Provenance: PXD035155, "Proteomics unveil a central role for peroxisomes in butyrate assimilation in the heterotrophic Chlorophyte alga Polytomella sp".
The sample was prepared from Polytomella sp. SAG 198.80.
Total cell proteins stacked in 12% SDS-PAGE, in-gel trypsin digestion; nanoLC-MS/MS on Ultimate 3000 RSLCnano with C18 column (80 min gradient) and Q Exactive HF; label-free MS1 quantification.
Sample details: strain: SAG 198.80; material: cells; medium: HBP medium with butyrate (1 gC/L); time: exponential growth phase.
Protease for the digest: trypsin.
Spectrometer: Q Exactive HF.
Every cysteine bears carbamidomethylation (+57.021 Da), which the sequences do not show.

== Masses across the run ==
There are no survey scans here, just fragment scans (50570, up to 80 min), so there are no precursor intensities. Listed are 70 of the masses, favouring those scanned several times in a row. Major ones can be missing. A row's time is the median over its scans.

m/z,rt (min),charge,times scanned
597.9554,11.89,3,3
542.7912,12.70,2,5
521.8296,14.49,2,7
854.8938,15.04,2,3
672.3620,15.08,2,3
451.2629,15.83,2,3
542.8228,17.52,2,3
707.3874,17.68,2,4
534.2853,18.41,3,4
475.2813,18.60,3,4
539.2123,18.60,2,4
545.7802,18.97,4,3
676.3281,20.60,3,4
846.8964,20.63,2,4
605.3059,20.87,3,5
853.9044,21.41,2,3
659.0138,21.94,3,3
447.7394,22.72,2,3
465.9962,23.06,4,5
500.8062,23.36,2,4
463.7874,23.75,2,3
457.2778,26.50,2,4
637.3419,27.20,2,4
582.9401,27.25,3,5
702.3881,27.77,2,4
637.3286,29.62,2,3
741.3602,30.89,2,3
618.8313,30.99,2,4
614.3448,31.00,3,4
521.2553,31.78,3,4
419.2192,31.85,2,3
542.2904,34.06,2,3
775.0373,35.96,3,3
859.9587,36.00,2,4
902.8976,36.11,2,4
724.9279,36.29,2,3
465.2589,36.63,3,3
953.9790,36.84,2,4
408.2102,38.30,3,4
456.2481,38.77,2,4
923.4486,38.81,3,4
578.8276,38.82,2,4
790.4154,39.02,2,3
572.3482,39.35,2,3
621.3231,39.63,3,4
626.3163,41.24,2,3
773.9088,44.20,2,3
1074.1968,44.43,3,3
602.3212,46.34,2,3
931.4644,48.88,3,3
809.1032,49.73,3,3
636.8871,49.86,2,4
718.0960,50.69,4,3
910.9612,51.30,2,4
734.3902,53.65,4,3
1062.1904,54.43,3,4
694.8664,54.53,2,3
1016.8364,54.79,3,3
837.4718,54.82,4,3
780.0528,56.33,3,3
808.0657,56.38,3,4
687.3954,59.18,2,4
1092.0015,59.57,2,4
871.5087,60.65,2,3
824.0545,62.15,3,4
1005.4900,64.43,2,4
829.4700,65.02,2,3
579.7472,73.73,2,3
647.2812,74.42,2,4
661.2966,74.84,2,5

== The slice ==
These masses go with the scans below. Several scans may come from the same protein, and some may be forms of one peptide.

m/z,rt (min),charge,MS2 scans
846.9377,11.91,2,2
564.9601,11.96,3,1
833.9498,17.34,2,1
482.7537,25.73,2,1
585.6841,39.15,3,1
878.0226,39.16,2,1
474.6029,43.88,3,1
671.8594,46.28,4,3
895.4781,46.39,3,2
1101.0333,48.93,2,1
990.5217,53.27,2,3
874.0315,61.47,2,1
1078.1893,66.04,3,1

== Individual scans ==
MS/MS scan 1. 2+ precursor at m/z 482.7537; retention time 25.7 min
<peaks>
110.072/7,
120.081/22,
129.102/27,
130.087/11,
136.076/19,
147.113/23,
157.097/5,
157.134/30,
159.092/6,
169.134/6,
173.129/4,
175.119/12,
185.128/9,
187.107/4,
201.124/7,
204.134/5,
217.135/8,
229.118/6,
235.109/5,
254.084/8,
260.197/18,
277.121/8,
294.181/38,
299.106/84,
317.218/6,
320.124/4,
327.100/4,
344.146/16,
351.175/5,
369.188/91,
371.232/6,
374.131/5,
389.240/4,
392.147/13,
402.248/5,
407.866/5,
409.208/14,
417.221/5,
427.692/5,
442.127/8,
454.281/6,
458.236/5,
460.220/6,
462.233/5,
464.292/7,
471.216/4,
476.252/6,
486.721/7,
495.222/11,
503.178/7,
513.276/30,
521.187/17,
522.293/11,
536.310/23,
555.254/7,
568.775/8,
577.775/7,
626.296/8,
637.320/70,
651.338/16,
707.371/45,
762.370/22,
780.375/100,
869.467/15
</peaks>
Match: AIEDFELK 99%
Source protein: G10 protein (PPAR00522_LOCUS13243, A0A7S0V5F3, Polytomella parva)
Peak identities:
- 147.113: y1 +K
- 260.197: y2 +L
- 389.240: y3 +E
- 536.310: y4 +F
- 651.338: y5 +D
- 780.375: y6 +E
- 185.128: b2 +AI
- 129.102: y1-H2O
- 130.087: y1-NH3
- 371.232: y3-H2O
- 762.370: y6-H2O
- 157.134: a2
- 392.147: internal EDF
- 521.187: internal EDFE
- 120.081: imm(F)

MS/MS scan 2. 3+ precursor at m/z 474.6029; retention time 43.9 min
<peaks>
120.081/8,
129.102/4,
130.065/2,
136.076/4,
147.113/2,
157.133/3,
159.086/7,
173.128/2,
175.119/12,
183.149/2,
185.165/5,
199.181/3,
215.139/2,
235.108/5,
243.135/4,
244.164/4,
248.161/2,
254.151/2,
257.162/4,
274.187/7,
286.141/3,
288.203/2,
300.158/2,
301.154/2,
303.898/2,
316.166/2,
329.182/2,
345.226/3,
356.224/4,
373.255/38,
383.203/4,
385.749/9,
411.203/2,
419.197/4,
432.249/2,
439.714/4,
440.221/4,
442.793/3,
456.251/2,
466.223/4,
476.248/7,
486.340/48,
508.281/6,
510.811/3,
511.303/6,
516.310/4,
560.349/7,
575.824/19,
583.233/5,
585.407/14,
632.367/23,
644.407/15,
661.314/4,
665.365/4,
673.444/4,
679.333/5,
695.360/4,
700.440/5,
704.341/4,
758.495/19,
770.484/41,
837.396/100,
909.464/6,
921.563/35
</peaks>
Match: GTIEIVSDVIVVR and a sodium ion in place of a proton (+21.982 Da), position not fixed by the fragments 90%
Source protein: 60S acidic ribosomal protein P0 (PPAR00522_LOCUS22097, A0A7S0YXH1, Polytomella parva)
Peak identities:
- 175.119: y1 +R
- 274.187: y2 +V
- 373.255: y3 +V
- 486.340: y4 +I
- 585.407: y5 +V
- 511.303: y9^2
- 575.824: y10^2 +E
- 632.367: y11^2 +I
- 837.396: b8
- 257.162: y2-NH3
- 254.151: b3-H2O
- 244.164: a3
- 215.139: internal TI
- 243.135: internal IE

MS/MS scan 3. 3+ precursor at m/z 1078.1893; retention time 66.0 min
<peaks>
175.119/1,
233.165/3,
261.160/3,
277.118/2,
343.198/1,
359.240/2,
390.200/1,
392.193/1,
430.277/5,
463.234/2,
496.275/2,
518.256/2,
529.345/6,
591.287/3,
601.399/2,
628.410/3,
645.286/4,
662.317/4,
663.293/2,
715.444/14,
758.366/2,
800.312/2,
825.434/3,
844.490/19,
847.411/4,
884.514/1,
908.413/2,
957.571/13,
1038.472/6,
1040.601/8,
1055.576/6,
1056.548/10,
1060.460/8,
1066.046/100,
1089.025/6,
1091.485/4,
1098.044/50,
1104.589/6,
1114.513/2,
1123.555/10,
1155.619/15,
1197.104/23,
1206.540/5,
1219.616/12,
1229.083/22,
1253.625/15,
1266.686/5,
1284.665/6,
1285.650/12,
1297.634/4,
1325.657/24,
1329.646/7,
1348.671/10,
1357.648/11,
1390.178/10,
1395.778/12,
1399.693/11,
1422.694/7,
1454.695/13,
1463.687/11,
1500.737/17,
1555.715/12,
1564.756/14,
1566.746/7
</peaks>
Match: IFEEGSLFDPAVLDITDEDM(ox)LESVVAAIR plus a sodium ion in place of a proton (+21.982 Da), site not determined 90%
Source protein: 60S acidic ribosomal protein P0 (PPAR00522_LOCUS22097, A0A7S0YXH1, Polytomella parva)
Peak identities:
- 175.119: y1 +R
- 359.240: y3 +AI
- 430.277: y4 +A
- 529.345: y5 +V
- 628.410: y6 +V
- 715.444: y7 +S
- 844.490: y8 +E
- 957.571: y9 +L
- 1104.589: y10 +M(ox)
- 1219.616: y11 +D
- 1348.671: y12 +E
- 1463.687: y13 +D
- 1564.756: y14 +T
- 1098.044: y20^2
- 1229.083: y22^2 +FD
- 1285.650: y23^2 +L
- 1357.648: y25^2 +GS
- 261.160: b2 +IF
- 390.200: b3 +E
- 663.293: b6 +EGS
- 1038.472: b9 +LFD
- 1555.715: b14
- 1040.601: y10-CH4SO
- 1399.693: y13-CH4SO
- 1066.046: y20-CH4SO^2
- 1089.025: y20-H2O^2
- 1253.625: y23-CH4SO^2
- 1325.657: y25-CH4SO^2
- 645.286: b6-H2O
- 758.366: b7-H2O
- 233.165: a2
- 277.118: internal FE
- 518.256: internal PAVLD(na)

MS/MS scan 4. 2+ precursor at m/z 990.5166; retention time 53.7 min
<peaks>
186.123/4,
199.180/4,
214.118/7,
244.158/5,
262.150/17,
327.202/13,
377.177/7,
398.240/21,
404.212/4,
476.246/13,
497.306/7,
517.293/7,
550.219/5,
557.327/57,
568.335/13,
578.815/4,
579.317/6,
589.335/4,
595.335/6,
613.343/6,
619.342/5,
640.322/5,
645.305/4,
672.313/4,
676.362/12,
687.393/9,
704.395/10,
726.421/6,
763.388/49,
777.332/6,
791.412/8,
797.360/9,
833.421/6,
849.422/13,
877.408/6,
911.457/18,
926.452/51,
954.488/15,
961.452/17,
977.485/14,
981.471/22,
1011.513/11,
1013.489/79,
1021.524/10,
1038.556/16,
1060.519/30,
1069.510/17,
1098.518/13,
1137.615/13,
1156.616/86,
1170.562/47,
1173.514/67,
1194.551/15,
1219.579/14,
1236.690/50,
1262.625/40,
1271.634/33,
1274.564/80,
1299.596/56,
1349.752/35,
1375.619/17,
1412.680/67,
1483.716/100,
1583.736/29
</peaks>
Match: NVLAVAIETDYSFPLAEK 99%
Source protein: 60S acidic ribosomal protein P0 (PPAR00522_LOCUS22097, A0A7S0YXH1, Polytomella parva)
Peak identities:
- 557.327: y5
- 704.395: y6 +F
- 791.412: y7 +S
- 954.488: y8 +Y
- 1069.510: y9 +D
- 1170.562: y10 +T
- 1299.596: y11 +E
- 1412.680: y12 +I
- 1483.716: y13 +A
- 214.118: b2 +NV
- 327.202: b3 +L
- 398.240: b4 +A
- 497.306: b5 +V
- 568.335: b6 +A
- 186.123: a2
Probably mixed in: ILTGDIRPGDVVIMDVDPDGSIAVLAGEK/3 at m/z 989.19, with y4 404.212, y5 517.293, b10 1038.556, b11 1137.615, y12 1156.616, b12 1236.690, y13 1271.634

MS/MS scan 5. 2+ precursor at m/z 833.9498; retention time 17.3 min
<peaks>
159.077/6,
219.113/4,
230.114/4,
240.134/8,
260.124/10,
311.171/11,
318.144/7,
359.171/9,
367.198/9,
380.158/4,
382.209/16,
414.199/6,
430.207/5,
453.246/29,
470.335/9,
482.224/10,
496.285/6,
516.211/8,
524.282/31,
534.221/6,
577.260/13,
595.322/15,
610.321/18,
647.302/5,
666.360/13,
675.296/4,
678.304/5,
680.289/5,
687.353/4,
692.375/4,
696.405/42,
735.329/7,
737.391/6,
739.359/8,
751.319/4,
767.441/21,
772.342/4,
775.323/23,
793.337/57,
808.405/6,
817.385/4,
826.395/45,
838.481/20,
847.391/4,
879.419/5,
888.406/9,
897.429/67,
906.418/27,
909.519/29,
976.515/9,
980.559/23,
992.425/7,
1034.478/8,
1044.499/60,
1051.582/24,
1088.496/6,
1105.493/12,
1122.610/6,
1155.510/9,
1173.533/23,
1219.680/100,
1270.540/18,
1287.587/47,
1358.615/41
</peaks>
Match: FASAAPAAAAAAPAAAAAPK 90%
Source protein: 60S acidic ribosomal protein P0 (PPAR00522_LOCUS22097, A0A7S0YXH1, Polytomella parva)
Peak identities:
- 696.405: y8
- 767.441: y9 +A
- 838.481: y10 +A
- 909.519: y11 +A
- 980.559: y12 +A
- 1051.582: y13 +A
- 1122.610: y14 +A
- 1219.680: y15 +P
- 219.113: b2 +FA
- 687.353: b8
- 359.171: b4-H2O
- 430.207: b5-H2O
- 230.114: internal ASA
- 240.134: internal AAP
- 311.171: internal AAPA
- 382.209: internal PAAAA
- 453.246: internal PAAAAA

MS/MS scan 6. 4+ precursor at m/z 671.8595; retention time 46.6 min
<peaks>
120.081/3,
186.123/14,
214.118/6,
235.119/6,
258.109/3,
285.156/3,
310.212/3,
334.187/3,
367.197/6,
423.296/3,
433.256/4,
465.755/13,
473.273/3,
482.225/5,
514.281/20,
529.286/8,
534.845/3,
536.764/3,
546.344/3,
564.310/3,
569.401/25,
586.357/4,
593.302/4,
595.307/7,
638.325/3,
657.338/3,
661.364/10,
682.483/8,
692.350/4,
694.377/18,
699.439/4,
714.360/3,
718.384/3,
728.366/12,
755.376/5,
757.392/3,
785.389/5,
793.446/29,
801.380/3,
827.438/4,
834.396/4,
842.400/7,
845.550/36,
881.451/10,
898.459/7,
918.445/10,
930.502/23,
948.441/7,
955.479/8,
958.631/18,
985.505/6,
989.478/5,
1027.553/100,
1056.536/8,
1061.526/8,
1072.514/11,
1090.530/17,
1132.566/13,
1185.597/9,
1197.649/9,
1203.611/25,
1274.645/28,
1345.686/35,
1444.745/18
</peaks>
Match: NVAAFSLGAHYATLAAVPHVVIN(deam)GYK 90%
Source protein: 60S acidic ribosomal protein P0 (PPAR00522_LOCUS22097, A0A7S0YXH1, Polytomella parva)
Peak identities:
- 367.197: y3 +GYK
- 482.225: y4 +N(deam)
- 595.307: y5 +I
- 694.377: y6 +V
- 793.446: y7 +V
- 930.502: y8 +H
- 465.755: y8^2
- 1027.553: y9 +P
- 514.281: y9^2
- 1197.649: y11 +AV
- 214.118: b2 +NV
- 285.156: b3 +A
- 186.123: a2
- 334.187: internal VPH
- 433.256: internal VPHV
- 661.364: internal PHVVIN(deam)
- 120.081: imm(F)

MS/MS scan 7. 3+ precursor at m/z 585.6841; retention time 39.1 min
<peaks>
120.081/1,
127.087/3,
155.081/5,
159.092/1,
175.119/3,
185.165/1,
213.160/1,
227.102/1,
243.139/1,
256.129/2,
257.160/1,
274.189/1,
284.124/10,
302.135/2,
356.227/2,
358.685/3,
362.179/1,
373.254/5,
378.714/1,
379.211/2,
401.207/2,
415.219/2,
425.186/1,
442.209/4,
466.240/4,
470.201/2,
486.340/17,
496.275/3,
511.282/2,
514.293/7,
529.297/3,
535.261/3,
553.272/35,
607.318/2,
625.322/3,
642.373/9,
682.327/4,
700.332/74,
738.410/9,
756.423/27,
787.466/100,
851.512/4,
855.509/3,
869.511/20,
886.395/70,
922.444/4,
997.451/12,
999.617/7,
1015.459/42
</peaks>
Against scan 2, the neutral mass is about 333.24 Da heavier. Recurring here: scan 2's y1, y2, y3 and y4.
Match: INKGTIEIVSDVIVVR 99%
Source protein: 60S acidic ribosomal protein P0 (PPAR00522_LOCUS22097, A0A7S0YXH1, Polytomella parva)
Peak identities:
- 175.119: y1 +R
- 274.189: y2 +V
- 373.254: y3 +V
- 486.340: y4 +I
- 787.466: y7 +SDV
- 999.617: y9 +IV
- 356.227: b3 +INK
- 514.293: b5 +GT
- 756.423: b7 +IE
- 378.714: b7^2
- 869.511: b8 +I
- 257.160: y2-NH3
- 738.410: b7-H2O
- 851.512: b8-H2O
- 284.124: internal VSD-H2O
- 302.135: internal VSD
- 415.219: internal IVSD

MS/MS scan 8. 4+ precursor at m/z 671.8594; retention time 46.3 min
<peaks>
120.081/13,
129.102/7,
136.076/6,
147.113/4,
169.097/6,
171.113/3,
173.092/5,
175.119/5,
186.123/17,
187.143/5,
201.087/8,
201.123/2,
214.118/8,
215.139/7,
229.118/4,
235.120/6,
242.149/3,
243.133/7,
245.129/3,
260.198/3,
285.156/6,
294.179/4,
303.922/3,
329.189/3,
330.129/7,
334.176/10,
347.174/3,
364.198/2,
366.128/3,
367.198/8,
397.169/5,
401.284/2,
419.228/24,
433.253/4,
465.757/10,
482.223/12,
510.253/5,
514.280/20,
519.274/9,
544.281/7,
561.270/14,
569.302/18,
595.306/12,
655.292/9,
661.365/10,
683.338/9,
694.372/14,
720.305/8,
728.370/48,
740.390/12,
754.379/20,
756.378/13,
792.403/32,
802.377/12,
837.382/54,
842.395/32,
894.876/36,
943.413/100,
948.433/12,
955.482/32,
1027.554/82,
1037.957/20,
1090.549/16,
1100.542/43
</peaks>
Same precursor as scan 6 and at about the same time. The peaks in common include scan 6's b3, y3, y4, y5, y6, y8^2, y9 and y9^2.
Match: NVAAFSLGAHYATLAAVPHVVIN(deam)GYK 90%
Source protein: 60S acidic ribosomal protein P0 (PPAR00522_LOCUS22097, A0A7S0YXH1, Polytomella parva)
Peak identities:
- 147.113: y1 +K
- 367.198: y3 +GY
- 482.223: y4 +N(deam)
- 595.306: y5 +I
- 694.372: y6 +V
- 465.757: y8^2 +HV
- 1027.554: y9 +P
- 514.280: y9^2
- 214.118: b2 +NV
- 285.156: b3 +A
- 129.102: y1-H2O
- 186.123: a2
- 242.149: internal VAA
- 419.228: internal AFSL
- 433.253: internal VPHV
- 661.365: internal PHVVIN(deam)
- 120.081: imm(F)
- 136.076: imm(Y)

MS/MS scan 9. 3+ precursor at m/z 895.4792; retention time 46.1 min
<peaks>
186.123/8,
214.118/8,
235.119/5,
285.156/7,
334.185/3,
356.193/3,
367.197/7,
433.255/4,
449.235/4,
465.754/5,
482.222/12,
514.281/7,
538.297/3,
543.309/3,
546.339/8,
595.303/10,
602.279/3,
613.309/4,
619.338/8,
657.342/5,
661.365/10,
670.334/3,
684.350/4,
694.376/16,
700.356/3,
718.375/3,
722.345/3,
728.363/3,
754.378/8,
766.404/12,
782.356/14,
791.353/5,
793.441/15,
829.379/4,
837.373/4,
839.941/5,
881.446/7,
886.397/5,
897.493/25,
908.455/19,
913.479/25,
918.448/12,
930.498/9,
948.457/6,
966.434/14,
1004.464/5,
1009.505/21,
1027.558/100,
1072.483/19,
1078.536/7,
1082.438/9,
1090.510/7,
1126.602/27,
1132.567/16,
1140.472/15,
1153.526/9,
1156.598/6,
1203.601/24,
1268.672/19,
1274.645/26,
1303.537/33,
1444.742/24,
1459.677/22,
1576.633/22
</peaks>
Same neutral mass as scan 6, in a different charge state and at about the same time. The peaks in common include that scan's y4, y5, y6, y7, y8, y8^2, y9 and y9^2.
Match: NVAAFSLGAHYATLAAVPHVVIN(deam)GYK 90%
Source protein: 60S acidic ribosomal protein P0 (PPAR00522_LOCUS22097, A0A7S0YXH1, Polytomella parva)
Peak identities:
- 367.197: y3 +GYK
- 482.222: y4 +N(deam)
- 595.303: y5 +I
- 694.376: y6 +V
- 793.441: y7 +V
- 930.498: y8 +H
- 465.754: y8^2
- 1027.558: y9 +P
- 514.281: y9^2
- 214.118: b2 +NV
- 285.156: b3 +A
- 356.193: b4 +A
- 913.479: y8-NH3
- 1156.598: y22-NH3^2
- 700.356: b14-NH3^2
- 186.123: a2
- 334.185: internal VPH
- 433.255: internal VPHV
- 449.235: internal YATL
- 546.339: internal PHVVI
- 661.365: internal PHVVIN(deam)

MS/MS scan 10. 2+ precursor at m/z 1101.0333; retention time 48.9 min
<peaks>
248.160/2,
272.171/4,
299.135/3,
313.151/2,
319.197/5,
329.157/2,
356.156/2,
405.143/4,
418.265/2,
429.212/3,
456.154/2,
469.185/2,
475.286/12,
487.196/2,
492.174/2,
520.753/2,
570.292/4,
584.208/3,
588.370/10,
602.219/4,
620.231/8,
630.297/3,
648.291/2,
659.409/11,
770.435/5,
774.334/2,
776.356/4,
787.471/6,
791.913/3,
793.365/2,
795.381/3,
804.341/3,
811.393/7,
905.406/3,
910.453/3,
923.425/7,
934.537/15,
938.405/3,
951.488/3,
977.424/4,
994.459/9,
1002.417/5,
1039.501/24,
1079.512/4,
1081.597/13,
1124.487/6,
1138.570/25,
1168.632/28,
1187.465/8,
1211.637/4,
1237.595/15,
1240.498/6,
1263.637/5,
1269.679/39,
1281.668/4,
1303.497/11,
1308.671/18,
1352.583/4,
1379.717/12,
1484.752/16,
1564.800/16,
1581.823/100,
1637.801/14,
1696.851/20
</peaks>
Match: AGSTGMDPSQTSFFQALGVATK 99%
Source protein: 60S acidic ribosomal protein P0 (PPAR00522_LOCUS22097, A0A7S0YXH1, Polytomella parva)
Peak identities:
- 248.160: y2 +TK
- 319.197: y3 +A
- 418.265: y4 +V
- 475.286: y5 +G
- 588.370: y6 +L
- 659.409: y7 +A
- 787.471: y8 +Q
- 934.537: y9 +F
- 1081.597: y10 +F
- 1168.632: y11 +S
- 1269.679: y12 +T
- 1581.823: y15 +PSQ
- 1696.851: y16 +D
- 620.231: b7
- 770.435: y8-NH3
- 1379.717: y13-H2O
- 1564.800: y15-NH3
- 299.135: b4-H2O
- 356.156: b5-H2O
- 487.196: b6-H2O
- 602.219: b7-H2O
- 313.151: internal PSQ
- 405.143: internal TGMD

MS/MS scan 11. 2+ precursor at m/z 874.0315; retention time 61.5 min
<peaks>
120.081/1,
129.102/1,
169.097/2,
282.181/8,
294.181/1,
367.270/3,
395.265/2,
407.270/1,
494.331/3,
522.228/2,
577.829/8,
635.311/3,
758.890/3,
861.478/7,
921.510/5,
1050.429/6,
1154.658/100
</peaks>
Match: VVPALLPPVLLLCQSK 90%
Source protein: Uncharacterized protein (PPAR00522_LOCUS18774, A0A7S0VE57, Polytomella parva)
Peak identities:
- 522.228: y4
- 635.311: y5 +L
- 861.478: y7 +LL
- 1154.658: y10 +PPV
- 577.829: y10^2
- 129.102: y1-H2O
- 169.097: internal PA
- 294.181: internal PPV

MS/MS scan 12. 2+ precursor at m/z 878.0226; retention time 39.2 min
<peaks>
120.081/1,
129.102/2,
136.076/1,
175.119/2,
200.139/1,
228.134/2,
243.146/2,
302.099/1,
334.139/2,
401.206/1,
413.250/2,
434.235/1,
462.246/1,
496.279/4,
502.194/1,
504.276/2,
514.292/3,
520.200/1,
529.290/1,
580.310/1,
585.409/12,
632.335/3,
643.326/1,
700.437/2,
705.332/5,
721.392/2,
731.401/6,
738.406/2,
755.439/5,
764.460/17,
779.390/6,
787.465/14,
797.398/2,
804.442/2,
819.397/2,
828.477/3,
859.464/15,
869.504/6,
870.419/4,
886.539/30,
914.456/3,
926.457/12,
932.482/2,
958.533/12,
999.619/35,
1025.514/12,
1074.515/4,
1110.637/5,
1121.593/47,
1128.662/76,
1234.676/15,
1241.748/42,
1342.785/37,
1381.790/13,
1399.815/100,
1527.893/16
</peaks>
Same neutral mass as scan 7, in a different charge state and at about the same time. The peaks in common include scan 7's b5, b8, y1, y7 and y9.
Match: INKGTIEIVSDVIVVR 99%
Source protein: 60S acidic ribosomal protein P0 (PPAR00522_LOCUS22097, A0A7S0YXH1, Polytomella parva)
Peak identities:
- 175.119: y1 +R
- 585.409: y5
- 700.437: y6 +D
- 787.465: y7 +S
- 886.539: y8 +V
- 999.619: y9 +I
- 1128.662: y10 +E
- 1241.748: y11 +I
- 1342.785: y12 +T
- 1399.815: y13 +G
- 1527.893: y14 +K
- 764.460: y14^2
- 228.134: b2 +IN
- 413.250: b4 +KG
- 514.292: b5 +T
- 869.504: b8 +IEI
- 1110.637: y10-H2O
- 1381.790: y13-H2O
- 496.279: b5-H2O
- 738.406: b7-H2O
- 200.139: a2
- 243.146: internal NK
- 401.206: internal GTIE

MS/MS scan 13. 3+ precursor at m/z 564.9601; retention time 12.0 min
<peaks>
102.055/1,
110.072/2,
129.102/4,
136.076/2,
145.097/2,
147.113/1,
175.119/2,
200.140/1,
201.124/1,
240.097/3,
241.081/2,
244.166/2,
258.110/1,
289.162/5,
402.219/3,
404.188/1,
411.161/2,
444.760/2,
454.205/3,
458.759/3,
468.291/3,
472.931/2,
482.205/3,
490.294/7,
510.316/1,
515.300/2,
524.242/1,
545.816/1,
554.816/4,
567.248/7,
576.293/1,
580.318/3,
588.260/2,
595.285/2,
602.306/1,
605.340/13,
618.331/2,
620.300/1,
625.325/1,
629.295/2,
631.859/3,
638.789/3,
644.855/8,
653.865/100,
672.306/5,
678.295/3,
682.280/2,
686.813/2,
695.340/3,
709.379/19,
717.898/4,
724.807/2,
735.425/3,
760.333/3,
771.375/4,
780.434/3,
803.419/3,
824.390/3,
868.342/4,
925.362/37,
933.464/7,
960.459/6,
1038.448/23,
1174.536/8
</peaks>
Match: (ac)-SEQPTEQVQRPVPR 99%
Source protein: Uncharacterized protein (PPAR00522_LOCUS16799, A0A7S0VD87, Polytomella parva)
Peak identities:
- 175.119: y1 +R
- 468.291: y4 +PVP
- 490.294: y8^2
- 554.816: y9^2 +E
- 605.340: y10^2 +T
- 653.865: y11^2 +P
- 717.898: y12^2 +Q
- 735.425: y6-NH3
- 545.816: y9-H2O^2
- 644.855: y11-H2O^2
- 709.379: y12-NH3^2
- 241.081: b2-H2O
- 102.055: a1
- 240.097: internal EQ-H2O
- 258.110: internal EQ

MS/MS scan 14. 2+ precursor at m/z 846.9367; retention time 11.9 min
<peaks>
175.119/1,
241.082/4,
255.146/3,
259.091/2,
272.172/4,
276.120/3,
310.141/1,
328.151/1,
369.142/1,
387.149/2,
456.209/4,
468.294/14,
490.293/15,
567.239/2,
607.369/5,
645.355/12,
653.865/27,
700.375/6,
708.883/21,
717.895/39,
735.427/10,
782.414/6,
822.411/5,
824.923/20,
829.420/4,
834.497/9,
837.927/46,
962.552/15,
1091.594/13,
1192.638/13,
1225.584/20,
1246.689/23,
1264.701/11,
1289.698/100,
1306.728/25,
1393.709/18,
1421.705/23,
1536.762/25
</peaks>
The same neutral mass as scan 13, in a different charge state and at about the same time. Shared peaks include that scan's y1, y4, y8^2, y11^2 and y12^2.
Match: (ac)-SEQPTEQVQRPVPR 99%
Source protein: Uncharacterized protein (PPAR00522_LOCUS16799, A0A7S0VD87, Polytomella parva)
Peak identities:
- 175.119: y1 +R
- 272.172: y2 +P
- 468.294: y4 +PV
- 490.293: y8^2
- 1306.728: y11 +PTE
- 653.865: y11^2
- 717.895: y12^2 +Q
- 782.414: y13^2 +E
- 259.091: b2 +(ac)-SE
- 387.149: b3 +Q
- 1225.584: b10
- 1421.705: b12 +PV
- 255.146: y2-NH3
- 607.369: y5-NH3
- 735.427: y6-NH3
- 834.497: y7-NH3
- 962.552: y8-NH3
- 1091.594: y9-NH3
- 1192.638: y10-NH3
- 1289.698: y11-NH3
- 645.355: y11-NH3^2
- 708.883: y12-H2O^2
- 241.082: b2-H2O
- 369.142: b3-H2O
- 567.239: b5-H2O
- 1393.709: a12
- 837.927: prec-H2O^2
- 310.141: internal PTE-H2O
- 328.151: internal PTE
- 456.209: internal EQPT

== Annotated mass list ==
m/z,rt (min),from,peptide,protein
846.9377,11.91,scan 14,(ac)-SEQPTEQVQRPVPR,Uncharacterized protein (A0A7S0VD87)
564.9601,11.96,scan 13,(ac)-SEQPTEQVQRPVPR,Uncharacterized protein (A0A7S0VD87)
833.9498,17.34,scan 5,FASAAPAAAAAAPAAAAAPK,60S acidic ribosomal protein P0 (A0A7S0YXH1)
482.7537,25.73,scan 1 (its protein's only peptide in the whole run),AIEDFELK,G10 protein (A0A7S0V5F3) (rests on one peptide)
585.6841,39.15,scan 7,INKGTIEIVSDVIVVR,60S acidic ribosomal protein P0 (A0A7S0YXH1)
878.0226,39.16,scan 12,INKGTIEIVSDVIVVR,60S acidic ribosomal protein P0 (A0A7S0YXH1)
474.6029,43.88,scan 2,GTIEIVSDVIVVR with a sodium ion in place of a proton (+21.982 Da); the site is not settled,60S acidic ribosomal protein P0 (A0A7S0YXH1)
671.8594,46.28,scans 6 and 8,NVAAFSLGAHYATLAAVPHVVIN(deam)GYK,60S acidic ribosomal protein P0 (A0A7S0YXH1)
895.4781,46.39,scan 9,NVAAFSLGAHYATLAAVPHVVIN(deam)GYK,60S acidic ribosomal protein P0 (A0A7S0YXH1)
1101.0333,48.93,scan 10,AGSTGMDPSQTSFFQALGVATK,60S acidic ribosomal protein P0 (A0A7S0YXH1)
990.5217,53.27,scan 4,NVLAVAIETDYSFPLAEK,60S acidic ribosomal protein P0 (A0A7S0YXH1)
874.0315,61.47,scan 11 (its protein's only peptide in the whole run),VVPALLPPVLLLCQSK,Uncharacterized protein (A0A7S0VE57) (rests on one peptide)
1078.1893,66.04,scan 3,IFEEGSLFDPAVLDITDEDM(ox)LESVVAAIR with a sodium ion in place of a proton (+21.982 Da) (unlocalised),60S acidic ribosomal protein P0 (A0A7S0YXH1)

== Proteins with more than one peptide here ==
- Scans 2, 3, 4, 5, 6, 7, 8, 9, 10 and 12: 7 peptides of 60S acidic ribosomal protein P0 (PPAR00522_LOCUS22097, A0A7S0YXH1, Polytomella parva). These scans cover residues 127-164, 194-266 and 277-296 of its 314 residues.